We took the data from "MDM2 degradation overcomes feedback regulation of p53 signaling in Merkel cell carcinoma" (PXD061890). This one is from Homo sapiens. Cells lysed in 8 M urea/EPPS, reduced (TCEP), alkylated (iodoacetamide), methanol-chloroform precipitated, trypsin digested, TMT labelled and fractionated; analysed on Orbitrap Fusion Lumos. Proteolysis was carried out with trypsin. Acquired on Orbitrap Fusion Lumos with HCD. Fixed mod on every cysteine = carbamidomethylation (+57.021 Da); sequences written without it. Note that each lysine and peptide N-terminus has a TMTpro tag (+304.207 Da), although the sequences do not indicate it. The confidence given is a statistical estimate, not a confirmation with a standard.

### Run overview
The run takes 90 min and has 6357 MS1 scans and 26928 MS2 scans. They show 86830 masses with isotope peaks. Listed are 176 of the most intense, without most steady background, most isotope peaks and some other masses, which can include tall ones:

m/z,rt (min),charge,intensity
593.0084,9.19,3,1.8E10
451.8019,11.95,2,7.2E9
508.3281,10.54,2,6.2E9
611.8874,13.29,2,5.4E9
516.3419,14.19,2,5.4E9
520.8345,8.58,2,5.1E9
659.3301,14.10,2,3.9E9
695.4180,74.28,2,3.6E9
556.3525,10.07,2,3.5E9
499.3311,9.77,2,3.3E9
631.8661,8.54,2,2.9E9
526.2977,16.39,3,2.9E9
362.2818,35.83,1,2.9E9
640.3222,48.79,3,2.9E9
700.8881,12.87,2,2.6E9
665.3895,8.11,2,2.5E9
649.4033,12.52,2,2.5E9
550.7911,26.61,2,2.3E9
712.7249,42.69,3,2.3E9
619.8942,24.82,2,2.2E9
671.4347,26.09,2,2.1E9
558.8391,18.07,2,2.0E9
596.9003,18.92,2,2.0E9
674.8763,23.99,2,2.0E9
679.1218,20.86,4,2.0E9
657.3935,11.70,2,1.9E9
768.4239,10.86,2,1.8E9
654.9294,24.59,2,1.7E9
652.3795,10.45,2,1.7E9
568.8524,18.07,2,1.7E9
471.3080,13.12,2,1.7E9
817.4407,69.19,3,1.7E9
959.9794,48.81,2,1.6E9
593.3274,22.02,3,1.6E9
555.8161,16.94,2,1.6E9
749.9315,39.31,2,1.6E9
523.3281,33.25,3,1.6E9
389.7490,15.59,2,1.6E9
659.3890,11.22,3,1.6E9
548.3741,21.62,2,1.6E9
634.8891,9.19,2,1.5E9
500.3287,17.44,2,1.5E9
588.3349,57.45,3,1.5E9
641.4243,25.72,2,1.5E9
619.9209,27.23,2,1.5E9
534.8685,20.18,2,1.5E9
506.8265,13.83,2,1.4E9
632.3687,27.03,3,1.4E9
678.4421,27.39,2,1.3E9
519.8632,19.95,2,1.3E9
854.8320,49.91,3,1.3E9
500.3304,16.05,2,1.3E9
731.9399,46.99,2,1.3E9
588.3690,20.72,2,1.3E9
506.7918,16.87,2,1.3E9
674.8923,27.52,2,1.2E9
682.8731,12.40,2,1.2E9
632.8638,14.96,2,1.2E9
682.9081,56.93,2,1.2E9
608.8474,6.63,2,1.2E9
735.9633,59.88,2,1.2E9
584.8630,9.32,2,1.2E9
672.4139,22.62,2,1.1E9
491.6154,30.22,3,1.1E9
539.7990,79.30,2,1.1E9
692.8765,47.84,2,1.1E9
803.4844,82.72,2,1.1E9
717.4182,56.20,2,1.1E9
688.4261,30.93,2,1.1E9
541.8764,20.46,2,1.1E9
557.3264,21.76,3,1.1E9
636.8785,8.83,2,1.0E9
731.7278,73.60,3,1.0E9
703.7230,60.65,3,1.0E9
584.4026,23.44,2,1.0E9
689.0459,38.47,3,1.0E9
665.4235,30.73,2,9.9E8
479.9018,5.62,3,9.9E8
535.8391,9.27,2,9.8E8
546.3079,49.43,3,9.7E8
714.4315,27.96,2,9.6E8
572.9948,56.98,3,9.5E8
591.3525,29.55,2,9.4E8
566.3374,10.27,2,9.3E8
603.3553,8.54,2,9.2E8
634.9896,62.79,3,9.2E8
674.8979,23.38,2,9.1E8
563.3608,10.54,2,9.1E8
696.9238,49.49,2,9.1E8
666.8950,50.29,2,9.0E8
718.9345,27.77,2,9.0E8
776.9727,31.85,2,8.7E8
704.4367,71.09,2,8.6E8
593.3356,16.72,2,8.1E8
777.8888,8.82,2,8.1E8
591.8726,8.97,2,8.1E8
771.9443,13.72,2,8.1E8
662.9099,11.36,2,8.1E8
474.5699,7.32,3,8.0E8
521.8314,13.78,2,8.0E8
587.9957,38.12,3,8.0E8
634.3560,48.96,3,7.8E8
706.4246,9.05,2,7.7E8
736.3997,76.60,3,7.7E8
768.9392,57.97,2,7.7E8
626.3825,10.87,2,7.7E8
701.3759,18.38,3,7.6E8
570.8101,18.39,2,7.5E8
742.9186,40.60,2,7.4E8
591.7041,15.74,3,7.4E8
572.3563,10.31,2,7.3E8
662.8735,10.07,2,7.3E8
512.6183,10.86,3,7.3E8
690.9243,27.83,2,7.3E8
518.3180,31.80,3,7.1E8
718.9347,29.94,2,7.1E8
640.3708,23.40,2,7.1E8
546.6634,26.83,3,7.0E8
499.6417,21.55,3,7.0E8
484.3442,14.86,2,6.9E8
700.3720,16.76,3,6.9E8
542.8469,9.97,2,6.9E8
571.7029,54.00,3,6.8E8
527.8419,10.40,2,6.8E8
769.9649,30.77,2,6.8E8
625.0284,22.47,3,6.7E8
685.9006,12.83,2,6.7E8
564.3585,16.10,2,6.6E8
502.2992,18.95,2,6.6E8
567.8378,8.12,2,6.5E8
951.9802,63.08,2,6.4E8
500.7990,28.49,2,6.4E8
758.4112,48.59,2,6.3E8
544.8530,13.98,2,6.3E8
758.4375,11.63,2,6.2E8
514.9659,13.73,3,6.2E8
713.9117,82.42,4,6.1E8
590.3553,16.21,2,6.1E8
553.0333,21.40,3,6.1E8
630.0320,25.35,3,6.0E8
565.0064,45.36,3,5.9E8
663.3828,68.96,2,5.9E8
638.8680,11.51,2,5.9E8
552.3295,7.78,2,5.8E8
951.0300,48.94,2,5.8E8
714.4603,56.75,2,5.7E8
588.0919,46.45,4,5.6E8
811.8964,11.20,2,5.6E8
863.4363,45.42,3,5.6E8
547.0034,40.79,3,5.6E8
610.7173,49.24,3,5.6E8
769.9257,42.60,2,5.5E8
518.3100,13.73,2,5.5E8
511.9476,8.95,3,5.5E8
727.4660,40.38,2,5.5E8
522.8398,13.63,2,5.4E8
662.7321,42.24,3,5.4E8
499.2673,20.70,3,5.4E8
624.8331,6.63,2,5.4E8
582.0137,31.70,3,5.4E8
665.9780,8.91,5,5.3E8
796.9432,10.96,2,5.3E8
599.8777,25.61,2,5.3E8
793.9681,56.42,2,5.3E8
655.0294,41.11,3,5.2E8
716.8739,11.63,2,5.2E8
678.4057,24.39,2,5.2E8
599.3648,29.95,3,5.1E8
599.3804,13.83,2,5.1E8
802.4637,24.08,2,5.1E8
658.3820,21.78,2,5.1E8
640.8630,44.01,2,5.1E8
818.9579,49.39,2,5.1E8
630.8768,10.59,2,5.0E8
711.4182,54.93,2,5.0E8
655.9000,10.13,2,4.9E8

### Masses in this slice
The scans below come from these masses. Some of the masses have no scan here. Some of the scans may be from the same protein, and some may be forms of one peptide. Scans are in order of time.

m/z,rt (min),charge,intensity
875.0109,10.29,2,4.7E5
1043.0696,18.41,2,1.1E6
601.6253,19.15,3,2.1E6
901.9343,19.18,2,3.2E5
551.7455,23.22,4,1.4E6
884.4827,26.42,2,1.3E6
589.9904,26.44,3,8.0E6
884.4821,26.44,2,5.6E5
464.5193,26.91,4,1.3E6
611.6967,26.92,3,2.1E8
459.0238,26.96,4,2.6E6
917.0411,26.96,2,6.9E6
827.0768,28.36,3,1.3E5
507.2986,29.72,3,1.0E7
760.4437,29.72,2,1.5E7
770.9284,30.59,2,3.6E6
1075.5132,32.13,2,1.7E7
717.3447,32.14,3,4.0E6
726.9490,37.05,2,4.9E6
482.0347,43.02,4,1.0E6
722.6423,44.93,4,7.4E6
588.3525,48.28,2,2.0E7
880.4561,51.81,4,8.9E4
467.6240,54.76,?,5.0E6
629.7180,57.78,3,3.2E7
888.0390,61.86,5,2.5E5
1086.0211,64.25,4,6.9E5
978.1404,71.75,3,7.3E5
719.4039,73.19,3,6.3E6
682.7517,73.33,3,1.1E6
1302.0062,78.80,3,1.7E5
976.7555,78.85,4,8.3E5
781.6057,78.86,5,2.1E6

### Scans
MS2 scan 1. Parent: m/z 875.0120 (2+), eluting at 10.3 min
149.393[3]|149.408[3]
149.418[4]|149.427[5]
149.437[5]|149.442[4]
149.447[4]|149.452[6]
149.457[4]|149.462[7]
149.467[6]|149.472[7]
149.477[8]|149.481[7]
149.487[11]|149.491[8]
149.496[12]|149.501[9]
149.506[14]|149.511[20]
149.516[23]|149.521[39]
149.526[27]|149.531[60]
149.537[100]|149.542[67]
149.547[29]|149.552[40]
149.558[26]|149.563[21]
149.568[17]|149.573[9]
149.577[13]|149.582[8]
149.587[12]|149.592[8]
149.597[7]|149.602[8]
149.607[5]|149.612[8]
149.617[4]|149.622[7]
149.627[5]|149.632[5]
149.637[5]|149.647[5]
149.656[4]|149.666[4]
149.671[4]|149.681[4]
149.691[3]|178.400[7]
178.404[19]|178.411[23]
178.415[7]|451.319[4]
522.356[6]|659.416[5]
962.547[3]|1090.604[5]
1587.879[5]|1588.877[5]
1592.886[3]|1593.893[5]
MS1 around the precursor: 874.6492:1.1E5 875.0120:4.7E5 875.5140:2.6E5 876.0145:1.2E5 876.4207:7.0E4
Hits:
#1 QTVESIQHAK - 90%
Assignments:
- y1+ +K, 451.319
- y2+ +A, 522.356
- y3+ +H, 659.416
- b6+, 962.547
- b7+ +Q, 1090.604

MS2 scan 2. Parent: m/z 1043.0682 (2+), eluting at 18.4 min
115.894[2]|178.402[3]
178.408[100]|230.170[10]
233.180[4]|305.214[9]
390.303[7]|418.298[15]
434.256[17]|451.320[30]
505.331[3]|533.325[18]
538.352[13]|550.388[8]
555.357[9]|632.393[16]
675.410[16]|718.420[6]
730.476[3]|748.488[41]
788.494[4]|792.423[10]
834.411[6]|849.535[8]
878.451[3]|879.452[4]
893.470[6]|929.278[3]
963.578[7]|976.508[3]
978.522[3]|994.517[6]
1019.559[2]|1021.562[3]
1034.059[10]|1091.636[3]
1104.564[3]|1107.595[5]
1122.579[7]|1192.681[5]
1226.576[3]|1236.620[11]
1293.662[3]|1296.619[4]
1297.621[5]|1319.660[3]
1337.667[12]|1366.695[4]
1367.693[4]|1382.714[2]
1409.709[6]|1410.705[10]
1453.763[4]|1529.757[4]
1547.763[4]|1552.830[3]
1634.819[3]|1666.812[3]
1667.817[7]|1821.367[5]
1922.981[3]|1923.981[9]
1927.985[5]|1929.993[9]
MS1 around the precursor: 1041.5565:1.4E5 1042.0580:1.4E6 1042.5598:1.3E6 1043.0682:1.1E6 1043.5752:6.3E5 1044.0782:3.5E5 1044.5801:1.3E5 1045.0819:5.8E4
Hits:
#1 EVVCTTQNTPTVK - 90%
Assignments:
- y1+ +K, 451.320
- y2+ +V, 550.388
- y4+ +PT, 748.488
- y5+ +T, 849.535
- y6+ +N, 963.578
- y7+ +Q, 1091.636
- y8+ +T, 1192.681
- y10+ +CT, 1453.763
- y11+ +V, 1552.830
- b1+ +E, 434.256
- b2+ +V, 533.325
- b3+ +V, 632.393
- b4+ +C, 792.423
- b5+ +T, 893.470
- b6+ +T, 994.517
- b7+ +Q, 1122.579
- b8+ +N, 1236.620
- b9+ +T, 1337.667
- y4-H2O+, 730.476
- b6-H2O+, 976.508
- b7-H2O+, 1104.564
- b9-H2O+, 1319.660
- a2+, 505.331
- cleaved tag, 305.214

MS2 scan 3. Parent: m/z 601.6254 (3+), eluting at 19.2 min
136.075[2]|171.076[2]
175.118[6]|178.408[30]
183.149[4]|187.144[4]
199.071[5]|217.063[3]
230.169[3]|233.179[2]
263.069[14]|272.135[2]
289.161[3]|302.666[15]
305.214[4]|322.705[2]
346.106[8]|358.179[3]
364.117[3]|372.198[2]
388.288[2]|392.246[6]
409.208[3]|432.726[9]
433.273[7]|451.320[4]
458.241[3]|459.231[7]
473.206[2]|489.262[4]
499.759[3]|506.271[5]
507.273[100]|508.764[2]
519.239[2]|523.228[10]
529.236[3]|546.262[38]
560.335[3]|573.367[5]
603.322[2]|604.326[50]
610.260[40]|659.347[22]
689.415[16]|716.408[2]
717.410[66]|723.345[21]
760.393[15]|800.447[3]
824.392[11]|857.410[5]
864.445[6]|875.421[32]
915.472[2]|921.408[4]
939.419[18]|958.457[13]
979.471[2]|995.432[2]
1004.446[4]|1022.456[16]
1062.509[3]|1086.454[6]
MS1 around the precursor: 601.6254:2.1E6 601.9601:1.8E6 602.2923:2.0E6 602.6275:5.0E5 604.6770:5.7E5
Hits:
#1 SDPLM[+15.9949]DTLSSM[+15.9949]NR - 99%
Assignments:
- y1+ +R, 175.118
- y2+ +N, 289.161
- y4+ +SM[+15.9949], 523.228
- y5+ +S, 610.260
- y6+ +L, 723.345
- y7+ +T, 824.392
- y8+ +D, 939.419
- y9+ +M[+15.9949], 1086.454
- b1+ +S, 392.246
- b2+ +D, 507.273
- b3+ +P, 604.326
- b4+ +L, 717.410
- b5+ +M[+15.9949], 864.445
- b6+ +D, 979.471
- y2-NH3+, 272.135
- y3-CH4SO+, 372.198
- y4-CH4SO+, 459.231
- y5-CH4SO+, 546.262
- y6-CH4SO+, 659.347
- y7-CH4SO+, 760.393
- y8-CH4SO+, 875.421
- y8-H2O+, 921.408
- y9-CH4SO+, 1022.456
- b2-H2O+, 489.262
- b5-CH4SO+, 800.447
- b6-CH4SO+, 915.472
- b7-H2O+, 1062.509
- a4+, 689.415
- int M[+15.9949]D, 263.069
- int M[+15.9949]DT-H2O, 346.106
- int PLM[+15.9949], 358.179
- int M[+15.9949]DT, 364.117
- int DPLM[+15.9949], 473.206
- cleaved tag, 305.214

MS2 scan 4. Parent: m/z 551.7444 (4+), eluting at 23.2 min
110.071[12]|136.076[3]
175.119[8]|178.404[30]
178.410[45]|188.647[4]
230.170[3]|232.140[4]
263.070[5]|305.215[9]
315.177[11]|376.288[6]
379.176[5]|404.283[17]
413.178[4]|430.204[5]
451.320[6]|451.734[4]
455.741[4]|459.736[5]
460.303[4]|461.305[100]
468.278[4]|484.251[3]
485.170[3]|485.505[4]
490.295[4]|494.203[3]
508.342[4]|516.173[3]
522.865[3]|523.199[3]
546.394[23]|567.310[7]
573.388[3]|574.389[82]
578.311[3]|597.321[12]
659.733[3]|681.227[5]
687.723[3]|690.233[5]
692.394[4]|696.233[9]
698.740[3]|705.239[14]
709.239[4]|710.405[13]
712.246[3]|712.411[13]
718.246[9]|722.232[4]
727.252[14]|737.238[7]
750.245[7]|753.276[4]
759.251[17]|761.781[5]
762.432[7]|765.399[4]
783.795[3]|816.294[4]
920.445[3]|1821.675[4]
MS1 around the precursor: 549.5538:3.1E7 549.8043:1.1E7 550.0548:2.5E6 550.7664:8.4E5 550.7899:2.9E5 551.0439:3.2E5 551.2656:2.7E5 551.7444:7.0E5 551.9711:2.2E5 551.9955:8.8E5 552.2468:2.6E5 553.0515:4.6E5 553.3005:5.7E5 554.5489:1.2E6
Hits:
#1 VGLIGSCTNSSYEDM[+15.9949]GR, carrying a calcium ion in place of two protons (+37.947 Da) at an undetermined site - 90%
Assignments:
- y1+ +R, 175.119
- y2+ +G, 232.140
- y3+ +M[+15.9949], 379.176
- y4+ +D, 494.203
- y13++, 759.251
- b1+ +V, 404.283
- b2+ +G, 461.305
- b3+ +L, 574.389
- y3-CH4SO+, 315.177
- y4-CH4SO+, 430.204
- y12-NH3++, 722.232
- y13-CH4SO++, 727.252
- y13-H2O++, 750.245
- a1+, 376.288
- a3+, 546.394
- int DM[+15.9949], 263.070
- imm Y, 136.076
- cleaved tag, 305.215

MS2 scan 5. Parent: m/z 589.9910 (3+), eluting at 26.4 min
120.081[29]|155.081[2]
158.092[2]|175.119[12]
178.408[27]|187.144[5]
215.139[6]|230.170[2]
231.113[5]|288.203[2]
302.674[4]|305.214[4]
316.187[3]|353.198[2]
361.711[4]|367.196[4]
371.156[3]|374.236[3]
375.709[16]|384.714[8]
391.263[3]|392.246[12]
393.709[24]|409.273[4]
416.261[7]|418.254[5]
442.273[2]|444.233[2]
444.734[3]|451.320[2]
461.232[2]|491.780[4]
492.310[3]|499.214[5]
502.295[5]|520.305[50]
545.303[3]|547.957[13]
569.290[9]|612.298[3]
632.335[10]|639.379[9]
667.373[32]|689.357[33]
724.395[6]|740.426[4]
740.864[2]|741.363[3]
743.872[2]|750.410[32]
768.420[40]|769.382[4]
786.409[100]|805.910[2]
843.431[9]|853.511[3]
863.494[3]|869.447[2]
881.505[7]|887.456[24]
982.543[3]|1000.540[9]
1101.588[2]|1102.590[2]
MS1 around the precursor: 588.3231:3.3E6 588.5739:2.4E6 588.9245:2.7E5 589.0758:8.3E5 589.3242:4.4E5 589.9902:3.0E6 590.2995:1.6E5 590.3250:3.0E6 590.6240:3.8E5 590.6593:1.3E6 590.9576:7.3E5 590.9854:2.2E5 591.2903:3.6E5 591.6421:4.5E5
Hits:
#1 SQFTITPGSEQIR - 99%
Assignments:
- y1+ +R, 175.119
- y2+ +I, 288.203
- y3+ +Q, 416.261
- y4+ +E, 545.303
- y5+ +S, 632.335
- y6+ +G, 689.357
- y7+ +P, 786.409
- y7++, 393.709
- y8+ +T, 887.456
- y8++, 444.233
- y9+ +I, 1000.540
- y10+ +T, 1101.588
- b1+ +S, 392.246
- b2+ +Q, 520.305
- b3+ +F, 667.373
- b4+ +T, 768.420
- b5+ +I, 881.505
- b6+ +T, 982.543
- y1-NH3+, 158.092
- y7-NH3+, 769.382
- y8-H2O+, 869.447
- b2-H2O+, 502.295
- b4-H2O+, 750.410
- b5-H2O+, 863.494
- a2+, 492.310
- a3+, 639.379
- a4+, 740.426
- a5+, 853.511
- int PG, 155.081
- int TI-CO, 187.144
- int TI, 215.139
- int TIT, 316.187
- int PGSE, 371.156
- int PGSEQ, 499.214
- int PGSEQI, 612.298
- imm F, 120.081
- cleaved tag, 305.214
- y8++ isotope, 444.734
- y10+ isotope, 1102.590

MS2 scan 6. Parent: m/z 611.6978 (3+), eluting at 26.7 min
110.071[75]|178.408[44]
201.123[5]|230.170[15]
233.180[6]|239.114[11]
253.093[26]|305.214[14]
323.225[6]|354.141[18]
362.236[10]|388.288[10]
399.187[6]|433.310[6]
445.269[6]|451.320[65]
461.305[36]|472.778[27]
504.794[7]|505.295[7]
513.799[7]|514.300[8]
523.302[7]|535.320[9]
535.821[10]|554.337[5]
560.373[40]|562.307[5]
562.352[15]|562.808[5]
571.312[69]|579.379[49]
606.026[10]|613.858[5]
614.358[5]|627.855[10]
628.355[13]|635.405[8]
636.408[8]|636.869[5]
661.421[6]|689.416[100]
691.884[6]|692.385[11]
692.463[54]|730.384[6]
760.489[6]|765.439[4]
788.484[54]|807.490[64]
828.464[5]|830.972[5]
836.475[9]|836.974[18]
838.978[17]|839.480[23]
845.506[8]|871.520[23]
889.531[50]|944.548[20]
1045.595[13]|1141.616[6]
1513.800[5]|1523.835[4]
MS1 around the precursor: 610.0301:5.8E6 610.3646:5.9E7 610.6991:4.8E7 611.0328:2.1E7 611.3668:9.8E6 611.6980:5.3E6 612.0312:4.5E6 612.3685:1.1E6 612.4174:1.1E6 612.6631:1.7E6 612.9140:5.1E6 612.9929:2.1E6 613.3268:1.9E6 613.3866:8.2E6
Hits:
#1 GVVEVTHDLQK - 99%
Assignments:
- y1+ +K, 451.320
- y2+ +Q, 579.379
- y3+ +L, 692.463
- y4+ +D, 807.490
- y5+ +H, 944.548
- y5++, 472.778
- y6+ +T, 1045.595
- y6++, 523.302
- b1+ +G, 362.236
- b2+ +V, 461.305
- b3+ +V, 560.373
- b4+ +E, 689.416
- b5+ +V, 788.484
- b6+ +T, 889.531
- b7++ +H, 513.799
- b8+ +D, 1141.616
- b8++, 571.312
- b9++ +L, 627.855
- b10++ +Q, 691.884
- y2-NH3+, 562.352
- y6-H2O++, 514.300
- y8-H2O++, 628.355
- b6-H2O+, 871.520
- b7-H2O++, 504.794
- b8-H2O++, 562.307
- a2+, 433.310
- a4+, 661.421
- a5+, 760.489
- parent-NH3+++, 606.026
- int VT, 201.123
- int TH, 239.114
- int HD, 253.093
- int THD, 354.141
- imm H, 110.071
- cleaved tag, 305.214
- b7-H2O++ isotope, 505.295
- b8-H2O++ isotope, 562.808

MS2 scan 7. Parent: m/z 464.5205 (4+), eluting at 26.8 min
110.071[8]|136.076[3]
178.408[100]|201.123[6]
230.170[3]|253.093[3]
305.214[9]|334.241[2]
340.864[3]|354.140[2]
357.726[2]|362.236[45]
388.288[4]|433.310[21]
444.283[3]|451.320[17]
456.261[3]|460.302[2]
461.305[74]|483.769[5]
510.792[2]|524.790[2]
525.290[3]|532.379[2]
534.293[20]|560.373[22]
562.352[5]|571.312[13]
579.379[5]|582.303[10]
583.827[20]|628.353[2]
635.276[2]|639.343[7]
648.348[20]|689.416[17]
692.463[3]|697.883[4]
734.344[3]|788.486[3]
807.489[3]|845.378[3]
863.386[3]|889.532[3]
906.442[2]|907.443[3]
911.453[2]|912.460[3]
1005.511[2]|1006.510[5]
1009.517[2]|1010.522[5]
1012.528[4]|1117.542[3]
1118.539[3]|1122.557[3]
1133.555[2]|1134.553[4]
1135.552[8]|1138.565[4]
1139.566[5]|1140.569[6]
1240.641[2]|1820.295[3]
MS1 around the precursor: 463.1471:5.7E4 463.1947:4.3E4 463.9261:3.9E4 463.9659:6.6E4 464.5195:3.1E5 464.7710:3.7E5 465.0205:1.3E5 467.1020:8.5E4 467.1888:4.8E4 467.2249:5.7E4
Hits: no confident match

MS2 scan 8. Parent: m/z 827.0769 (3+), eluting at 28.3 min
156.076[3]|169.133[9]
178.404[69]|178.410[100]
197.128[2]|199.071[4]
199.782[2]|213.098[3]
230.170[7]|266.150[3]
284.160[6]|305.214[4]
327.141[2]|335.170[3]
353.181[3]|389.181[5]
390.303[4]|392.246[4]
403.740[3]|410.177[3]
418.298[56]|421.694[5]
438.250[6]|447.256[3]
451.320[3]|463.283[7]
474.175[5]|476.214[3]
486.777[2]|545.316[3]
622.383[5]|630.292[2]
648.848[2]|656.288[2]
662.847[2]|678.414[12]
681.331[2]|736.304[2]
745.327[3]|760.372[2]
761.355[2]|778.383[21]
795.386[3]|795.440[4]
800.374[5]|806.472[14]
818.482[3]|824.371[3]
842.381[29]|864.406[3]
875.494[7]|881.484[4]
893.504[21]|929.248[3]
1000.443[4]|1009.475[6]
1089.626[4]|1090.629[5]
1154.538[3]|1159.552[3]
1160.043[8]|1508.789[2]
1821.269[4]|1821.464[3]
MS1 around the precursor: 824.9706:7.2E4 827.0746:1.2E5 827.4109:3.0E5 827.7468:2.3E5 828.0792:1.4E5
Hits:
#1 IPYQSPVSSSESAPGTIM[+15.9949]NGH - 99%
Assignments:
- y1+ +H, 156.076
- y2+ +G, 213.098
- y3+ +N, 327.141
- y4+ +M[+15.9949], 474.175
- y7+ +GTI, 745.327
- y8+ +P, 842.381
- y8++, 421.694
- y10+ +SA, 1000.443
- b1+ +I, 418.298
- b3+ +PY, 678.414
- b4+ +Q, 806.472
- b5+ +S, 893.504
- b7+ +PV, 1089.626
- y4-CH4SO+, 410.177
- y7-CH4SO+, 681.331
- y8-CH4SO+, 778.383
- y8-H2O+, 824.371
- b5-H2O+, 875.494
- a1+, 390.303
- int SPV-H2O, 266.150
- int SPV, 284.160
- int PYQ, 389.181
- int PYQS, 476.214
- int PGTIM[+15.9949]N, 630.292
- cleaved tag, 305.214
- b7+ isotope, 1090.629

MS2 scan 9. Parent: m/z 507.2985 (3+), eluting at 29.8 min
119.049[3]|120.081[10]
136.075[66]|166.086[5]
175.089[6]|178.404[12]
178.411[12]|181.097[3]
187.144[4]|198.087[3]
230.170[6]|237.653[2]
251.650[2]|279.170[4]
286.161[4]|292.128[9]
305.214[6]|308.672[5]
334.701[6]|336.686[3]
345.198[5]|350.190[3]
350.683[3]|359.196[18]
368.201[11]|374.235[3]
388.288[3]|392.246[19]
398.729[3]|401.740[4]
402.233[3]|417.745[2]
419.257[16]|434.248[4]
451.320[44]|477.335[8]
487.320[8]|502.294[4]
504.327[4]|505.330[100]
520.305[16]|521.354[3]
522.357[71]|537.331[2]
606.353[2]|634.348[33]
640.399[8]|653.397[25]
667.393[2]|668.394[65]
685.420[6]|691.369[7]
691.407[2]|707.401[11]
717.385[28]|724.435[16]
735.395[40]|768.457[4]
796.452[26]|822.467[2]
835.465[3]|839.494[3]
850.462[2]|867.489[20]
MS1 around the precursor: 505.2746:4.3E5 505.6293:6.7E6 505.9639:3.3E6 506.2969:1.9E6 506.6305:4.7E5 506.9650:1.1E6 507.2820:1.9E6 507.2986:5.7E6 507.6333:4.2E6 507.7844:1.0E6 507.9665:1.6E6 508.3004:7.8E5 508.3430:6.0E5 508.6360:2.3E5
Hits:
#1 SLYQAMAK - 99%
Assignments:
- y1+ +K, 451.320
- y2+ +A, 522.357
- y3+ +M, 653.397
- y4+ +A, 724.435
- b1+ +S, 392.246
- b2+ +L, 505.330
- b3+ +Y, 668.394
- b4+ +Q, 796.452
- b5+ +A, 867.489
- y5-NH3+, 835.465
- b2-H2O+, 487.320
- b5-NH3+, 850.462
- a2+, 477.335
- a3+, 640.399
- a4+, 768.457
- a5+, 839.494
- int YQ, 292.128
- imm Y, 136.075
- cleaved tag, 305.214

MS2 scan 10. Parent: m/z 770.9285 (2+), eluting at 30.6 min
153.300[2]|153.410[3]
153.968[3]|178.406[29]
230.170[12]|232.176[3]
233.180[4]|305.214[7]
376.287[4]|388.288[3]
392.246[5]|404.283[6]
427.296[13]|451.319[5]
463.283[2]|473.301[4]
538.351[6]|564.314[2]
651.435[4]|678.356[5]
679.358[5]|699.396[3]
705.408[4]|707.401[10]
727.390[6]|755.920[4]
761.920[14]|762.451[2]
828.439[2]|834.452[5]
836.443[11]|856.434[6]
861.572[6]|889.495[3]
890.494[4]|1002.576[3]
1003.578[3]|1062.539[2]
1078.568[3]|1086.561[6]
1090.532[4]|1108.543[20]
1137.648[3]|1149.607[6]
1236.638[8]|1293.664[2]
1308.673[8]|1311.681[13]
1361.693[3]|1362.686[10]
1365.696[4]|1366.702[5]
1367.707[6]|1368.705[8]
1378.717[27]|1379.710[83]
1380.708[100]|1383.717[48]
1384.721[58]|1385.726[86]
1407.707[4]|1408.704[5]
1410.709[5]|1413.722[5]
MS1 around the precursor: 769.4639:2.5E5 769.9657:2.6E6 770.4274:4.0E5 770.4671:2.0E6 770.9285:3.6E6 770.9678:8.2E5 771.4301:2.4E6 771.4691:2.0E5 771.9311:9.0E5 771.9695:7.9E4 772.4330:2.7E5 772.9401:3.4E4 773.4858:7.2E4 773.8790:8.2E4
Hits:
#1 SALEEFSK and a sodium ion in place of a proton (+21.982 Da), position not fixed by the fragments - 40%
#2 another sequence or form - 60%
Assignments:
- y1+ +K, 451.319
- y2+ +S, 538.351
- y4+ +E[+21.9819]F, 836.443
- y6+ +LE, 1078.568
- y7+ +A, 1149.607
- b1+ +S, 392.246
- b2+ +A, 463.283
- b4+ +LE, 705.408
- b5+ +E[+21.9819], 856.434
- b7+ +FS, 1090.532
- a5+, 828.439
- a7+, 1062.539
- parent-H2O++, 761.920
- cleaved tag, 305.214

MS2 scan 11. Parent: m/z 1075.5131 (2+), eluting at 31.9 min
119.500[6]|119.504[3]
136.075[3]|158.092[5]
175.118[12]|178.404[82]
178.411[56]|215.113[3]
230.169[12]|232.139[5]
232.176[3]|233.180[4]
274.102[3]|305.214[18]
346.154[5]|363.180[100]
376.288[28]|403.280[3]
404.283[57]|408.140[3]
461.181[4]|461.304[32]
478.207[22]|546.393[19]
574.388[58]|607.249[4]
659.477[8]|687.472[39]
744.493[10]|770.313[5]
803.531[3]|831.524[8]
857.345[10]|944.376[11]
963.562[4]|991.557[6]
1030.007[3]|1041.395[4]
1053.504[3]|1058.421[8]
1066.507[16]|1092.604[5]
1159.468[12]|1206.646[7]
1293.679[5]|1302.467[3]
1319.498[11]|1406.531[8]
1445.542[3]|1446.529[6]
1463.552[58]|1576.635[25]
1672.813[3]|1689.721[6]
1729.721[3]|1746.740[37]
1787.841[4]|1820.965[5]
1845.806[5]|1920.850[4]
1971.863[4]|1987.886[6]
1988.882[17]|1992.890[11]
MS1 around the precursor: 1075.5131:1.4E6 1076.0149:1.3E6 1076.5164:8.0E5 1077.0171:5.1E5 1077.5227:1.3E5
Compared with scan 4, this peptide measures about 53.94 Da lighter. Recurring here: that scan's b1+, b2+, b3+, y1+ and y2+.
Hits:
#1 VGLIGSCTNSSYEDMGR - 99%
Assignments:
- y1+ +R, 175.118
- y2+ +G, 232.139
- y3+ +M, 363.180
- y4+ +D, 478.207
- y5+ +E, 607.249
- y6+ +Y, 770.313
- y7+ +S, 857.345
- y8+ +S, 944.376
- y9+ +N, 1058.421
- y10+ +T, 1159.468
- y11+ +C, 1319.498
- y12+ +S, 1406.531
- y13+ +G, 1463.552
- y14+ +I, 1576.635
- y15+ +L, 1689.721
- y16+ +G, 1746.740
- b1+ +V, 404.283
- b2+ +G, 461.304
- b3+ +L, 574.388
- b4+ +I, 687.472
- b5+ +G, 744.493
- b6+ +S, 831.524
- b7+ +C, 991.557
- b8+ +T, 1092.604
- b9+ +N, 1206.646
- b10+ +S, 1293.679
- b13+ +SYE, 1672.813
- b14+ +D, 1787.841
- y1-NH3+, 158.092
- y2-NH3+, 215.113
- y3-NH3+, 346.154
- y4-NH3+, 461.181
- y9-NH3+, 1041.395
- y11-NH3+, 1302.467
- y13-H2O+, 1445.542
- y13-NH3+, 1446.529
- y16-NH3+, 1729.721
- a1+, 376.288
- a3+, 546.393
- a4+, 659.477
- a6+, 803.531
- a7+, 963.562
- parent-H2O++, 1066.507
- int YED, 408.140
- imm Y, 136.075
- cleaved tag, 305.214

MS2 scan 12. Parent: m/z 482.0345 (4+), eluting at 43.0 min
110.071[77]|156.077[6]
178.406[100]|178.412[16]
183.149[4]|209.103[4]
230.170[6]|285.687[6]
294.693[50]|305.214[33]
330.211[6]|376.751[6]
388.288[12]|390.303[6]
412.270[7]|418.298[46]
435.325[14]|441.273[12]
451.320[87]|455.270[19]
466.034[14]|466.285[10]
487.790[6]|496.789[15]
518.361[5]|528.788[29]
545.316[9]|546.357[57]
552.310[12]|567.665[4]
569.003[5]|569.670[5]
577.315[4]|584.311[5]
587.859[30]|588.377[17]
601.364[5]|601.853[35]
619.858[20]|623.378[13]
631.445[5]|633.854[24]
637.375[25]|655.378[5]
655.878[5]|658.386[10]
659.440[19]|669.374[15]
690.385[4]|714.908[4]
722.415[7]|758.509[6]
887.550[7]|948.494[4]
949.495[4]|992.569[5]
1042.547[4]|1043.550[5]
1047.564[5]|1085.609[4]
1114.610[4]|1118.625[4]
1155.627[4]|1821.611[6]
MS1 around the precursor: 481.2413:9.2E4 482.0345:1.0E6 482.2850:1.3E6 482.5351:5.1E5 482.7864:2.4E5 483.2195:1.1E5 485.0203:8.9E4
Hits:
#1 LQIVEM[+15.9949]PLAHK and a sodium ion in place of a proton (+21.982 Da), position not fixed by the fragments - 90%
Assignments:
- y1+ +K, 451.320
- y2+ +H, 588.377
- y2++, 294.693
- y3++ +A, 330.211
- y7++, 584.311
- y9++ +IV, 690.385
- b1+ +L, 418.298
- b2+ +Q, 546.357
- b3+ +I, 659.440
- b4+ +V, 758.509
- y7-CH4SO++, 552.310
- y9-CH4SO++, 658.386
- b6-CH4SO+, 992.569
- a1+, 390.303
- a2+, 518.361
- a3+, 631.445
- parent-CH4SO++++, 466.034
- int AH, 209.103
- imm H, 110.071
- cleaved tag, 305.214
- parent-CH4SO++++ isotope, 466.285

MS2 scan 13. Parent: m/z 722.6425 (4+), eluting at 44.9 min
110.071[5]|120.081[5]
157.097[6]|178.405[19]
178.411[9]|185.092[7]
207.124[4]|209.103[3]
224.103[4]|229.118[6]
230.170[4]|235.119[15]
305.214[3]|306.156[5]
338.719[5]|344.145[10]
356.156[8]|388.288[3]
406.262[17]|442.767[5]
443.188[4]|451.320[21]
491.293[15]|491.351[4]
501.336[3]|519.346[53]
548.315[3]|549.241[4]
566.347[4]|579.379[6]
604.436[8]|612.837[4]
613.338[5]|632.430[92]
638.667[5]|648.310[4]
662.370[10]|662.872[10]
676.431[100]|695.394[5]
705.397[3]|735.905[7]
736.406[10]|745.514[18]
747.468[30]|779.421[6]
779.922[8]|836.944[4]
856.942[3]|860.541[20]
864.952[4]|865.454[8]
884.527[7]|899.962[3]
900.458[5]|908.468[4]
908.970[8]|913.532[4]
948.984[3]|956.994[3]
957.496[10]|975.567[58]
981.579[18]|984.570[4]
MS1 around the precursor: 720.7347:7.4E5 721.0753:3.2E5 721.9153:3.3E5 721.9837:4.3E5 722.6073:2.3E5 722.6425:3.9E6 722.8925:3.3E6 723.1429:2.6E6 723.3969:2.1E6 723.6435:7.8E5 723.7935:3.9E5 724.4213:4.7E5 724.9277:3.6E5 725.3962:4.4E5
Hits:
#1 TLIIDDPSGNSFVENPHAPQK - 99%
Assignments:
- y1+ +K, 451.320
- y2+ +Q, 579.379
- y3+ +P, 676.431
- y3++, 338.719
- y4+ +A, 747.468
- y5+ +H, 884.527
- y5++, 442.767
- y6+ +P, 981.579
- y6++, 491.293
- y7++ +N, 548.315
- y8++ +E, 612.837
- y9++ +V, 662.370
- y10++ +F, 735.905
- y11++ +S, 779.421
- y13++ +GN, 864.952
- y14++ +S, 908.468
- y15++ +P, 956.994
- b1+ +T, 406.262
- b2+ +L, 519.346
- b3+ +I, 632.430
- b4+ +I, 745.514
- b5+ +D, 860.541
- b6+ +D, 975.567
- y14-NH3++, 899.962
- b2-H2O+, 501.336
- a2+, 491.351
- a3+, 604.436
- int PS-CO, 157.097
- int PS, 185.092
- int PH-CO, 207.124
- int HA, 209.103
- int ID, 229.118
- int PH, 235.119
- int PHA, 306.156
- int IDD, 344.145
- int PSGN, 356.156
- int PSGNS, 443.188
- imm H, 110.071
- imm F, 120.081
- cleaved tag, 305.214
- y8++ isotope, 613.338
- y9++ isotope, 662.872
- y10++ isotope, 736.406
- y11++ isotope, 779.922
- y14-NH3++ isotope, 900.458

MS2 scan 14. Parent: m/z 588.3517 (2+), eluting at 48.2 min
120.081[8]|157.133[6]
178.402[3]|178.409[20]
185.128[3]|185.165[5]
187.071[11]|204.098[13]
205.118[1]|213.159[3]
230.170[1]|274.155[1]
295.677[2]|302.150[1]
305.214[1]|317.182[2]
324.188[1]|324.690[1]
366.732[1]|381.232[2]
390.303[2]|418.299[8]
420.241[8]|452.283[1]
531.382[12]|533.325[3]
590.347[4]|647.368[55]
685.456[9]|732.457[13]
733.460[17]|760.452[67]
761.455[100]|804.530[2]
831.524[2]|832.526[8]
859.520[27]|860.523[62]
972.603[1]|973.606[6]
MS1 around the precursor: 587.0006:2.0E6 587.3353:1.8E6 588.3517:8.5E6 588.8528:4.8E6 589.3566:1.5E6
Hits:
#1 DLGGIVLAN - 99%
Assignments:
- y2+ +AN, 204.098
- y3+ +L, 317.182
- b1+ +D, 420.241
- b2+ +L, 533.325
- b3+ +G, 590.347
- b4+ +G, 647.368
- b5+ +I, 760.452
- b6+ +V, 859.520
- b7+ +L, 972.603
- y2-NH3+, 187.071
- a5+, 732.457
- a6+, 831.524
- cleaved tag, 305.214

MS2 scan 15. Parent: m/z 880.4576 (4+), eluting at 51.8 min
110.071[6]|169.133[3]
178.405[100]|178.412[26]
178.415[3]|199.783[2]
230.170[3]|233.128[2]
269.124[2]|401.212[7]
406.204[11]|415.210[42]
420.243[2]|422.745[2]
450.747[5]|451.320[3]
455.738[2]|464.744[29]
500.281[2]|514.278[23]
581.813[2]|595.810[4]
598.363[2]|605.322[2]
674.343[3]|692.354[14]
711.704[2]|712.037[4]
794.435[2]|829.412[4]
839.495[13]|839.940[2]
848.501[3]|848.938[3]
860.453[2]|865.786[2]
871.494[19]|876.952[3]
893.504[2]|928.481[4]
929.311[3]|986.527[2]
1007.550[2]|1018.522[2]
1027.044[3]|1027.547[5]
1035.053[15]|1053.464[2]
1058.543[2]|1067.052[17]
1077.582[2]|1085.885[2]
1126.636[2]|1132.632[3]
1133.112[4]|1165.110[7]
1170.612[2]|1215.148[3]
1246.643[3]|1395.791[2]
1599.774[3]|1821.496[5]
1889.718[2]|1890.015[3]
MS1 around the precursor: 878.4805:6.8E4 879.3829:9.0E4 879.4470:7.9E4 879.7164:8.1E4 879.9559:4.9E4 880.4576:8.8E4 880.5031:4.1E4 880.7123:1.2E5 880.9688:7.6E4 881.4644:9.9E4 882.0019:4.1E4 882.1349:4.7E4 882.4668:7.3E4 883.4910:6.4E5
Hits:
#1 N[+0.9840]NASHVVYPVPGNLEEEEWVRPVM[+15.9949]K - 80%
#2 NN[+0.9840]ASHVVYPVPGNLEEEEWVRPVM[+15.9949]K - 5%
#3 another sequence or form - 15%
Assignments (top candidate):
- y1+ +K, 451.320
- y14++, 1018.522
- y15++ +P, 1067.052
- y15+++, 711.704
- y17++ +PV, 1165.110
- y18++ +Y, 1246.643
- b1+ +N[+0.9840], 420.243
- b3+ +NA, 605.322
- b4+ +S, 692.354
- b5+ +H, 829.412
- b5++, 415.210
- b6+ +V, 928.481
- b6++, 464.744
- b7+ +V, 1027.547
- b7++, 514.278
- b8++ +Y, 595.810
- y14-CH4SO++, 986.527
- y15-CH4SO++, 1035.053
- y15-NH3++, 1058.543
- y17-CH4SO++, 1133.112
- b4-H2O+, 674.343
- b5-H2O++, 406.204
- b6-H2O++, 455.738
- int PGN, 269.124
- imm H, 110.071
- y15+++ isotope, 712.037

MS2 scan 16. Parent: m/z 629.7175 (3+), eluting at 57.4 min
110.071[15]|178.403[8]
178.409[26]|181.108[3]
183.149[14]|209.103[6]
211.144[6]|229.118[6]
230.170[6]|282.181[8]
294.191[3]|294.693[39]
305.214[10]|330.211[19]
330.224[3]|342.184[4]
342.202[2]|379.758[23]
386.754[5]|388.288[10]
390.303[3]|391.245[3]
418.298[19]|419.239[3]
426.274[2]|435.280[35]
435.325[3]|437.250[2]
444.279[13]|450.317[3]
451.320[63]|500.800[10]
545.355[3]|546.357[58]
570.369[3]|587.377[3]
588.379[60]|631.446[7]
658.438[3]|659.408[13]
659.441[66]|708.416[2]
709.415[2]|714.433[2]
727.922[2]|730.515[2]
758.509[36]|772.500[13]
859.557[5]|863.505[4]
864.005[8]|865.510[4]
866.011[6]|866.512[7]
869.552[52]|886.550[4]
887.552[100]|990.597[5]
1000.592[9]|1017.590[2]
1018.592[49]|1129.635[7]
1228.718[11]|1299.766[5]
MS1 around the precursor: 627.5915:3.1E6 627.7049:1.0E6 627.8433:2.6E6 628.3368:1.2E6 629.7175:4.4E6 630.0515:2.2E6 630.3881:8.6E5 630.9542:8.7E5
Against scan 12, the neutral mass is about 37.98 Da lighter. The peaks in common include scan 12's b1+, b2+, b3+, b4+, y1+, y2+, y2++ and y3++.
Hits:
#1 LQIVEMPLAHK - 99%
Assignments:
- y1+ +K, 451.320
- y2+ +H, 588.379
- y2++, 294.693
- y3++ +A, 330.211
- y4+ +L, 772.500
- y4++, 386.754
- y5+ +P, 869.552
- y5++, 435.280
- y6+ +M, 1000.592
- y6++, 500.800
- y7+ +E, 1129.635
- b1+ +L, 418.298
- b2+ +Q, 546.357
- b3+ +I, 659.441
- b4+ +V, 758.509
- b5+ +E, 887.552
- b6+ +M, 1018.592
- b8+ +PL, 1228.718
- b9+ +A, 1299.766
- y2-H2O+, 570.369
- a1+, 390.303
- a3+, 631.446
- a4+, 730.515
- a5+, 859.557
- a6+, 990.597
- int AH-CO, 181.108
- int PL-CO, 183.149
- int AH, 209.103
- int PL, 211.144
- int VE, 229.118
- int PLA, 282.181
- int MPL, 342.184
- int IVE, 342.202
- int PLAH, 419.239
- imm H, 110.071
- cleaved tag, 305.214

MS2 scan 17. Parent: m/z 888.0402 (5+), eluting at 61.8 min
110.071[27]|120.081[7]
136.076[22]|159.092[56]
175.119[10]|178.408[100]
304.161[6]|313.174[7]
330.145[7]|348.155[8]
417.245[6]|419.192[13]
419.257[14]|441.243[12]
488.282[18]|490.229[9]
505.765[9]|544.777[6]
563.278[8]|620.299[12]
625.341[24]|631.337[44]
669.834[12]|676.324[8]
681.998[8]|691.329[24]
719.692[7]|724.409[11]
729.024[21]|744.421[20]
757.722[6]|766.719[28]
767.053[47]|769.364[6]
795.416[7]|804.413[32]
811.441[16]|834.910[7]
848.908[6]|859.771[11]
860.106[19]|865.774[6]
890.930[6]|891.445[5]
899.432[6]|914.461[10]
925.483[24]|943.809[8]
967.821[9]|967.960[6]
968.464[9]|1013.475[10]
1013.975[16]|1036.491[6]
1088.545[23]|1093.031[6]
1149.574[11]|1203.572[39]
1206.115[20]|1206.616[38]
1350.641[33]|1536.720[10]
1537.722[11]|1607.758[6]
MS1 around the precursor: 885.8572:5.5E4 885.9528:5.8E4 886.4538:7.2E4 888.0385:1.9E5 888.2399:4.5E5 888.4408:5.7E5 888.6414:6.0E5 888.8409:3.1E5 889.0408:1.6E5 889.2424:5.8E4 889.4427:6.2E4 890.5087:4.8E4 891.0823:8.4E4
Hits:
#1 NPDLHEDNVTEQTHHIIIPSYAAWFDYNSVHAIER - 99%
Assignments:
- y1+ +R, 175.119
- y2+ +E, 304.161
- y3+ +I, 417.245
- y4+ +A, 488.282
- y5+ +H, 625.341
- y5++, 313.174
- y6+ +V, 724.409
- y7+ +S, 811.441
- y8+ +N, 925.483
- y9+ +Y, 1088.545
- y9++, 544.777
- y10+ +D, 1203.572
- y11+ +F, 1350.641
- y12+ +W, 1536.720
- y13+ +A, 1607.758
- y17++, 1013.475
- b1+ +N, 419.257
- b3+ +PD, 631.337
- b4+ +L, 744.421
- b5++ +H, 441.243
- b6++ +E, 505.765
- b7++ +D, 563.278
- b8++ +N, 620.299
- b9++ +V, 669.834
- b12++ +TEQ, 848.908
- b13++ +T, 899.432
- b14++ +H, 967.960
- b15++ +H, 1036.491
- b15+++, 691.329
- b16++ +I, 1093.031
- b16+++, 729.024
- b17++ +I, 1149.574
- b17+++, 766.719
- b18++ +I, 1206.115
- b18+++, 804.413
- b20+++ +PS, 865.774
- b22+++ +YA, 943.809
- int PSY-H2O, 330.145
- int PSY, 348.155
- int PSYA, 419.192
- int PSYAA, 490.229
- imm H, 110.071
- imm F, 120.081
- imm Y, 136.076
- imm W, 159.092
- b17+++ isotope, 767.053
- b14++ isotope, 968.464
- y17++ isotope, 1013.975
- b18++ isotope, 1206.616
- y12+ isotope, 1537.722

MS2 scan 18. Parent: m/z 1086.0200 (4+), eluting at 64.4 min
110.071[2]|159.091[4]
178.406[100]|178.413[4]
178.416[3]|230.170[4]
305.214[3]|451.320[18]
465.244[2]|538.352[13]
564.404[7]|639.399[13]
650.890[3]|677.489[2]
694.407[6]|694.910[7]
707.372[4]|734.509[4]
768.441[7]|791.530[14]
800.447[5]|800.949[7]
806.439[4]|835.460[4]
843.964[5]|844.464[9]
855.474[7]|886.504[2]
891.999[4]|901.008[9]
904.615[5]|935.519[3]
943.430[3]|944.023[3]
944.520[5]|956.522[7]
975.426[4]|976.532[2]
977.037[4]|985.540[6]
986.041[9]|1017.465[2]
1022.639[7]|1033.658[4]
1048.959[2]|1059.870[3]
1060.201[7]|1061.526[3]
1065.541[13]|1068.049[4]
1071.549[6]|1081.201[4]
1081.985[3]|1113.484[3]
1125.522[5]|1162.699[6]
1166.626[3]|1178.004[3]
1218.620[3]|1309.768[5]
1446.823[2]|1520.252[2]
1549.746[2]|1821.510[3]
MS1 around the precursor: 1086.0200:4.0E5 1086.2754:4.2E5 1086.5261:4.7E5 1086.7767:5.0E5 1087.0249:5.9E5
Hits:
#1 KLEFSSSPDSLSTINDWDDM[+15.9949]DDFDTSETSK - 90%
Assignments:
- y1+ +K, 451.320
- y2+ +S, 538.352
- y3+ +T, 639.399
- y4+ +E, 768.441
- y5+ +S, 855.474
- y6+ +T, 956.522
- y7+ +D, 1071.549
- y8+ +F, 1218.620
- b6++, 650.890
- b7++ +S, 694.407
- b9++ +PD, 800.447
- b10++ +S, 843.964
- b12++ +LS, 944.023
- b11-NH3++, 891.999
- b13-H2O++, 985.540
- b13-NH3++, 986.041
- imm W, 159.091
- cleaved tag, 305.214
- b7++ isotope, 694.910
- b9++ isotope, 800.949
- b10++ isotope, 844.464
- b12++ isotope, 944.520

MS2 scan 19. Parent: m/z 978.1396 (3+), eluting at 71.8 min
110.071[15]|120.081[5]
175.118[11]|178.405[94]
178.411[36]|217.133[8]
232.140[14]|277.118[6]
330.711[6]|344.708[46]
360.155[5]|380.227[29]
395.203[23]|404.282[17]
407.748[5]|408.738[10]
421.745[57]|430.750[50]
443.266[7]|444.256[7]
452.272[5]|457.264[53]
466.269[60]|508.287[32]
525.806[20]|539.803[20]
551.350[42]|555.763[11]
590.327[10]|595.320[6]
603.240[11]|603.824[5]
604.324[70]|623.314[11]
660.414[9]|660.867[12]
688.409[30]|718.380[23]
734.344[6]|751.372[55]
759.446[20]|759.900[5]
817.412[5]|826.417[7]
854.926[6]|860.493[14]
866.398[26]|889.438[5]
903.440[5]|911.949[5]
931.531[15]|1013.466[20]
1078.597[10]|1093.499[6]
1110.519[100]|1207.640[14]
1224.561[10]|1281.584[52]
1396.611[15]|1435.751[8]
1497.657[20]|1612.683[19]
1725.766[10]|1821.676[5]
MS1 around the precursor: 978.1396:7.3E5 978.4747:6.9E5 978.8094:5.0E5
Hits:
#1 VFHATAFELDTDGNPFDQDIYGR - 99%
Assignments:
- y1+ +R, 175.118
- y2+ +G, 232.140
- y3+ +Y, 395.203
- y4+ +I, 508.287
- y5+ +D, 623.314
- y6+ +Q, 751.372
- y7+ +D, 866.398
- y8+ +F, 1013.466
- y9+ +P, 1110.519
- y9++, 555.763
- y10+ +N, 1224.561
- y11+ +G, 1281.584
- y12+ +D, 1396.611
- y13+ +T, 1497.657
- y14+ +D, 1612.683
- y15+ +L, 1725.766
- b1+ +V, 404.282
- b2+ +F, 551.350
- b3+ +H, 688.409
- b3++, 344.708
- b4+ +A, 759.446
- b4++, 380.227
- b5+ +T, 860.493
- b5++, 430.750
- b6+ +A, 931.531
- b6++, 466.269
- b7+ +F, 1078.597
- b7++, 539.803
- b8+ +E, 1207.640
- b8++, 604.324
- b9++ +L, 660.867
- b10+ +D, 1435.751
- b10++, 718.380
- b12++ +TD, 826.417
- b13++ +G, 854.926
- b14++ +N, 911.949
- y6-NH3+, 734.344
- y9-NH3+, 1093.499
- b5-H2O++, 421.745
- b6-H2O++, 457.264
- b8-H2O++, 595.320
- b11-H2O++, 759.900
- b12-H2O++, 817.412
- b14-NH3++, 903.440
- a3+, 660.414
- int FE, 277.118
- int PFD, 360.155
- int PFDQD, 603.240
- imm H, 110.071
- imm F, 120.081

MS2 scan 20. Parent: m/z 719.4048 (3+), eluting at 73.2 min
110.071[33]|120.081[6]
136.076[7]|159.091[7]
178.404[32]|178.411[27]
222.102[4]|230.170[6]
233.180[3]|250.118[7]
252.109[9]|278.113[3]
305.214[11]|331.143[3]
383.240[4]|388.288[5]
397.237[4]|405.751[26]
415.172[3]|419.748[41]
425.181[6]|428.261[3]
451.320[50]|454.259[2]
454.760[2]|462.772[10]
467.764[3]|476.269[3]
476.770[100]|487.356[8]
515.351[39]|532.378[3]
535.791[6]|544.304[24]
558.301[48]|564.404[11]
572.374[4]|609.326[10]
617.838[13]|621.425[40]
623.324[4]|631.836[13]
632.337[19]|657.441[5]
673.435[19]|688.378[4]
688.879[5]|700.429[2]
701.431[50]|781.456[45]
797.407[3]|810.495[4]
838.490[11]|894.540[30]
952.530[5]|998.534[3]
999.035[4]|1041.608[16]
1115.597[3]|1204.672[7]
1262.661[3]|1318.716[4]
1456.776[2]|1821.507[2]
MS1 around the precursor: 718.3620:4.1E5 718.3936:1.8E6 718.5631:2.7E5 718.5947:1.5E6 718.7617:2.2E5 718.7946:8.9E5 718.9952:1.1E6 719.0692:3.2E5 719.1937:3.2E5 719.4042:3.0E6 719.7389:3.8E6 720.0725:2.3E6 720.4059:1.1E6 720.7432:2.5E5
Hits:
#1 PLWHNYFLCGLK - 99%
Assignments:
- y1+ +K, 451.320
- y2+ +L, 564.404
- y3+ +G, 621.425
- y4+ +C, 781.456
- y5+ +L, 894.540
- y6+ +F, 1041.608
- y7+ +Y, 1204.672
- y8+ +N, 1318.716
- b2+ +PL, 515.351
- b3+ +W, 701.431
- b4+ +H, 838.490
- b4++, 419.748
- b5+ +N, 952.530
- b5++, 476.770
- b6+ +Y, 1115.597
- b6++, 558.301
- b7+ +F, 1262.661
- b7++, 631.836
- b8++ +L, 688.378
- b5-H2O++, 467.764
- b7-NH3++, 623.324
- a2+, 487.356
- a3+, 673.435
- a4+, 810.495
- int NY-CO, 250.118
- int HN, 252.109
- int NY, 278.113
- int LCG, 331.143
- int HNY, 415.172
- int NYF, 425.181
- imm H, 110.071
- imm F, 120.081
- imm Y, 136.076
- imm W, 159.091
- cleaved tag, 305.214
- b7++ isotope, 632.337
- b8++ isotope, 688.879

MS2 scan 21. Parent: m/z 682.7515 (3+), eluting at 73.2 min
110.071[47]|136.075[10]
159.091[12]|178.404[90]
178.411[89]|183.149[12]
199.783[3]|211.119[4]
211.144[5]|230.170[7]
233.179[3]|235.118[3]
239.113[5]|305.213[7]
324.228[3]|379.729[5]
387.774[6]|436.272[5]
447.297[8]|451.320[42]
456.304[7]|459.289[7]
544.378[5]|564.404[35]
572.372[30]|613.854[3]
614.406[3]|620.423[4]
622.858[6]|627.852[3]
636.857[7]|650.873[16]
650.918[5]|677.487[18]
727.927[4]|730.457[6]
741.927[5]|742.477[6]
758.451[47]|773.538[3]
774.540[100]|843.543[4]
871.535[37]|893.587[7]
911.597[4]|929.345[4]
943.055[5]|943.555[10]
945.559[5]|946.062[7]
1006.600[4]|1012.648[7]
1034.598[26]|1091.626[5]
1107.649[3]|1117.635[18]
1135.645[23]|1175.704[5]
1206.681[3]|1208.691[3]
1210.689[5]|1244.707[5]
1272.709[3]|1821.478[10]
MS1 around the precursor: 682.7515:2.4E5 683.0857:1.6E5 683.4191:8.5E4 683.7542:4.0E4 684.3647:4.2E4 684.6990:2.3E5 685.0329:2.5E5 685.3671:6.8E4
Hits: no confident match

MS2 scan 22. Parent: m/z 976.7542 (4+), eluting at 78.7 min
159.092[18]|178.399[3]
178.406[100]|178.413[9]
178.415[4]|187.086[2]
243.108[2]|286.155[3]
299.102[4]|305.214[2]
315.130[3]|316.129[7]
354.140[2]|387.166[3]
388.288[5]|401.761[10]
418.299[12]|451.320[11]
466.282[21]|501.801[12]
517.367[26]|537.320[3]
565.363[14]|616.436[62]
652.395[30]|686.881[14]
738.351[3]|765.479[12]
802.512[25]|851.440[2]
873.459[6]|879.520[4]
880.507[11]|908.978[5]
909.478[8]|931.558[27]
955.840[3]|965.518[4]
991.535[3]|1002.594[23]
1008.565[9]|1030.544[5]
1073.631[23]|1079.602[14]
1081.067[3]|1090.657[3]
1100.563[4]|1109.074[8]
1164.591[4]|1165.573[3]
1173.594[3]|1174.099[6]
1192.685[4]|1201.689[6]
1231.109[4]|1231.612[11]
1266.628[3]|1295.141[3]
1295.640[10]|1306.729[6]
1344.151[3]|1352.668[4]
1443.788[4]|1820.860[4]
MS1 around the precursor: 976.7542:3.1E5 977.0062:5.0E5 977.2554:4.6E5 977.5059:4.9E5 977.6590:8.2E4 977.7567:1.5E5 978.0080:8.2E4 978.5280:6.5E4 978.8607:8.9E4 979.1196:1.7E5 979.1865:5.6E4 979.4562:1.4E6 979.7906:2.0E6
Hits:
#1 LVVWEAAQNGADEGTELASNTHNIAQDLSNK - 99%
Assignments:
- y1+ +K, 451.320
- y2+ +N, 565.363
- y3+ +S, 652.395
- y4+ +L, 765.479
- y5+ +D, 880.507
- y6+ +Q, 1008.565
- y7+ +A, 1079.602
- y8+ +I, 1192.685
- y9+ +N, 1306.729
- y13++, 873.459
- y14++ +A, 908.978
- y15++ +L, 965.518
- y18++ +GTE, 1109.074
- y19++ +E, 1173.594
- y20++ +D, 1231.109
- y21++ +A, 1266.628
- y22++ +G, 1295.141
- b1+ +L, 418.299
- b2+ +V, 517.367
- b3+ +V, 616.436
- b4+ +W, 802.512
- b5+ +E, 931.558
- b6+ +A, 1002.594
- b7+ +A, 1073.631
- b8+ +Q, 1201.689
- b11+ +NGA, 1443.788
- y6-NH3+, 991.535
- y18-NH3++, 1100.563
- y19-H2O++, 1164.591
- int QN, 243.108
- int VW, 286.155
- int AQD, 315.130
- int WE, 316.129
- int WEA, 387.166
- imm W, 159.092
- cleaved tag, 305.214
- y14++ isotope, 909.478
- y19++ isotope, 1174.099
- y20++ isotope, 1231.612
- y22++ isotope, 1295.640

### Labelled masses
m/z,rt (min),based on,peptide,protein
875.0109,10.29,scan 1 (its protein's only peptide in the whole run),QTVESIQHAK,MTIF2 (rests on one peptide)
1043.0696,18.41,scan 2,EVVCTTQNTPTVK,BLM
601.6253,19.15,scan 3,SDPLM[+15.9949]DTLSSM[+15.9949]NR,UBR7
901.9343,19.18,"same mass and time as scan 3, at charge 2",SDPLM[+15.9949]DTLSSM[+15.9949]NR,UBR7
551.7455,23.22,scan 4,"VGLIGSCTNSSYEDM[+15.9949]GR plus a calcium ion in place of two protons (+37.947 Da), site not determined",ACO2
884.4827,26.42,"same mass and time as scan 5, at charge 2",SQFTITPGSEQIR,ACO2
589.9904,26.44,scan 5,SQFTITPGSEQIR,ACO2
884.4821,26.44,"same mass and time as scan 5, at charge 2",SQFTITPGSEQIR,ACO2
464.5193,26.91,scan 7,unknown,-
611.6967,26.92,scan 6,GVVEVTHDLQK,SERPINH1
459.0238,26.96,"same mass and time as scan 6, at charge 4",GVVEVTHDLQK,SERPINH1
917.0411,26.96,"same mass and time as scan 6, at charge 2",GVVEVTHDLQK,SERPINH1
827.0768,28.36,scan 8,IPYQSPVSSSESAPGTIM[+15.9949]NGH,UBAP2
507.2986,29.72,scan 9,SLYQAMAK,SERPINH1
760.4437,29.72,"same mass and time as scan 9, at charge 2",SLYQAMAK,SERPINH1
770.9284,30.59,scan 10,SALEEFSK + a sodium ion in place of a proton (+21.982 Da) (site open) (only a guess),"SMARCC2, if the peptide is right"
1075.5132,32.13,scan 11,VGLIGSCTNSSYEDMGR,ACO2
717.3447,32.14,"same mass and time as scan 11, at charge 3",VGLIGSCTNSSYEDMGR,ACO2
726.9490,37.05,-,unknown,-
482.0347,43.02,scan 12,LQIVEM[+15.9949]PLAHK with a sodium ion in place of a proton (+21.982 Da) (unlocalised),SERPINH1
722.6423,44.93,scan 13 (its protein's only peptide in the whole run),TLIIDDPSGNSFVENPHAPQK,ZPR1 (rests on one peptide)
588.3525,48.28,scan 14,DLGGIVLAN,ACO2
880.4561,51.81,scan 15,N[+0.9840]NASHVVYPVPGNLEEEEWVRPVM[+15.9949]K (site uncertain),SMARCC2
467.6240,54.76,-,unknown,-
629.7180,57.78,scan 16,LQIVEMPLAHK,SERPINH1
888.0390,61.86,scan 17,NPDLHEDNVTEQTHHIIIPSYAAWFDYNSVHAIER,SMARCC2
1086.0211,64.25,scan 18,KLEFSSSPDSLSTINDWDDM[+15.9949]DDFDTSETSK,BLM
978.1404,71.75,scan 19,VFHATAFELDTDGNPFDQDIYGR,SERPINH1
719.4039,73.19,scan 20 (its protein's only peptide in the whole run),PLWHNYFLCGLK,GALK2 (rests on one peptide)
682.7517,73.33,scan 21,unknown,-
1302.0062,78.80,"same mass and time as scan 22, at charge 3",LVVWEAAQNGADEGTELASNTHNIAQDLSNK,UBAP2
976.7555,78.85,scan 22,LVVWEAAQNGADEGTELASNTHNIAQDLSNK,UBAP2
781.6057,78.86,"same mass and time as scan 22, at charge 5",LVVWEAAQNGADEGTELASNTHNIAQDLSNK,UBAP2

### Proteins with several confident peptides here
- Scans 2 and 18: 2 peptides of RecQ-like DNA helicase BLM (BLM, P54132). These scans cover residues 117-129 and 138-167 of its 1417 residues.
- Scans 4, 5, 11 and 14: 3 peptides of Aconitate hydratase, mitochondrial (ACO2, Q99798). These scans cover residues 379-395, 412-424 and 438-446 of its 780 residues.
- Scans 6, 9, 12, 16 and 19: 4 peptides of Serpin H1 (SERPINH1, P50454). These scans cover residues 53-60, 253-263, 309-319 and 351-373 of its 418 residues.
- Scans 8 and 22: 2 peptides of Ubiquitin-associated protein 2 (UBAP2, Q5T6F2). These scans cover residues 212-242 and 626-646 of its 1119 residues.
- Scans 15 and 17: 2 peptides of SWI/SNF complex subunit SMARCC2 (SMARCC2, Q8TAQ2). These scans cover residues 172-196 and 409-443 of its 1214 residues. Scan 10 may belong here too.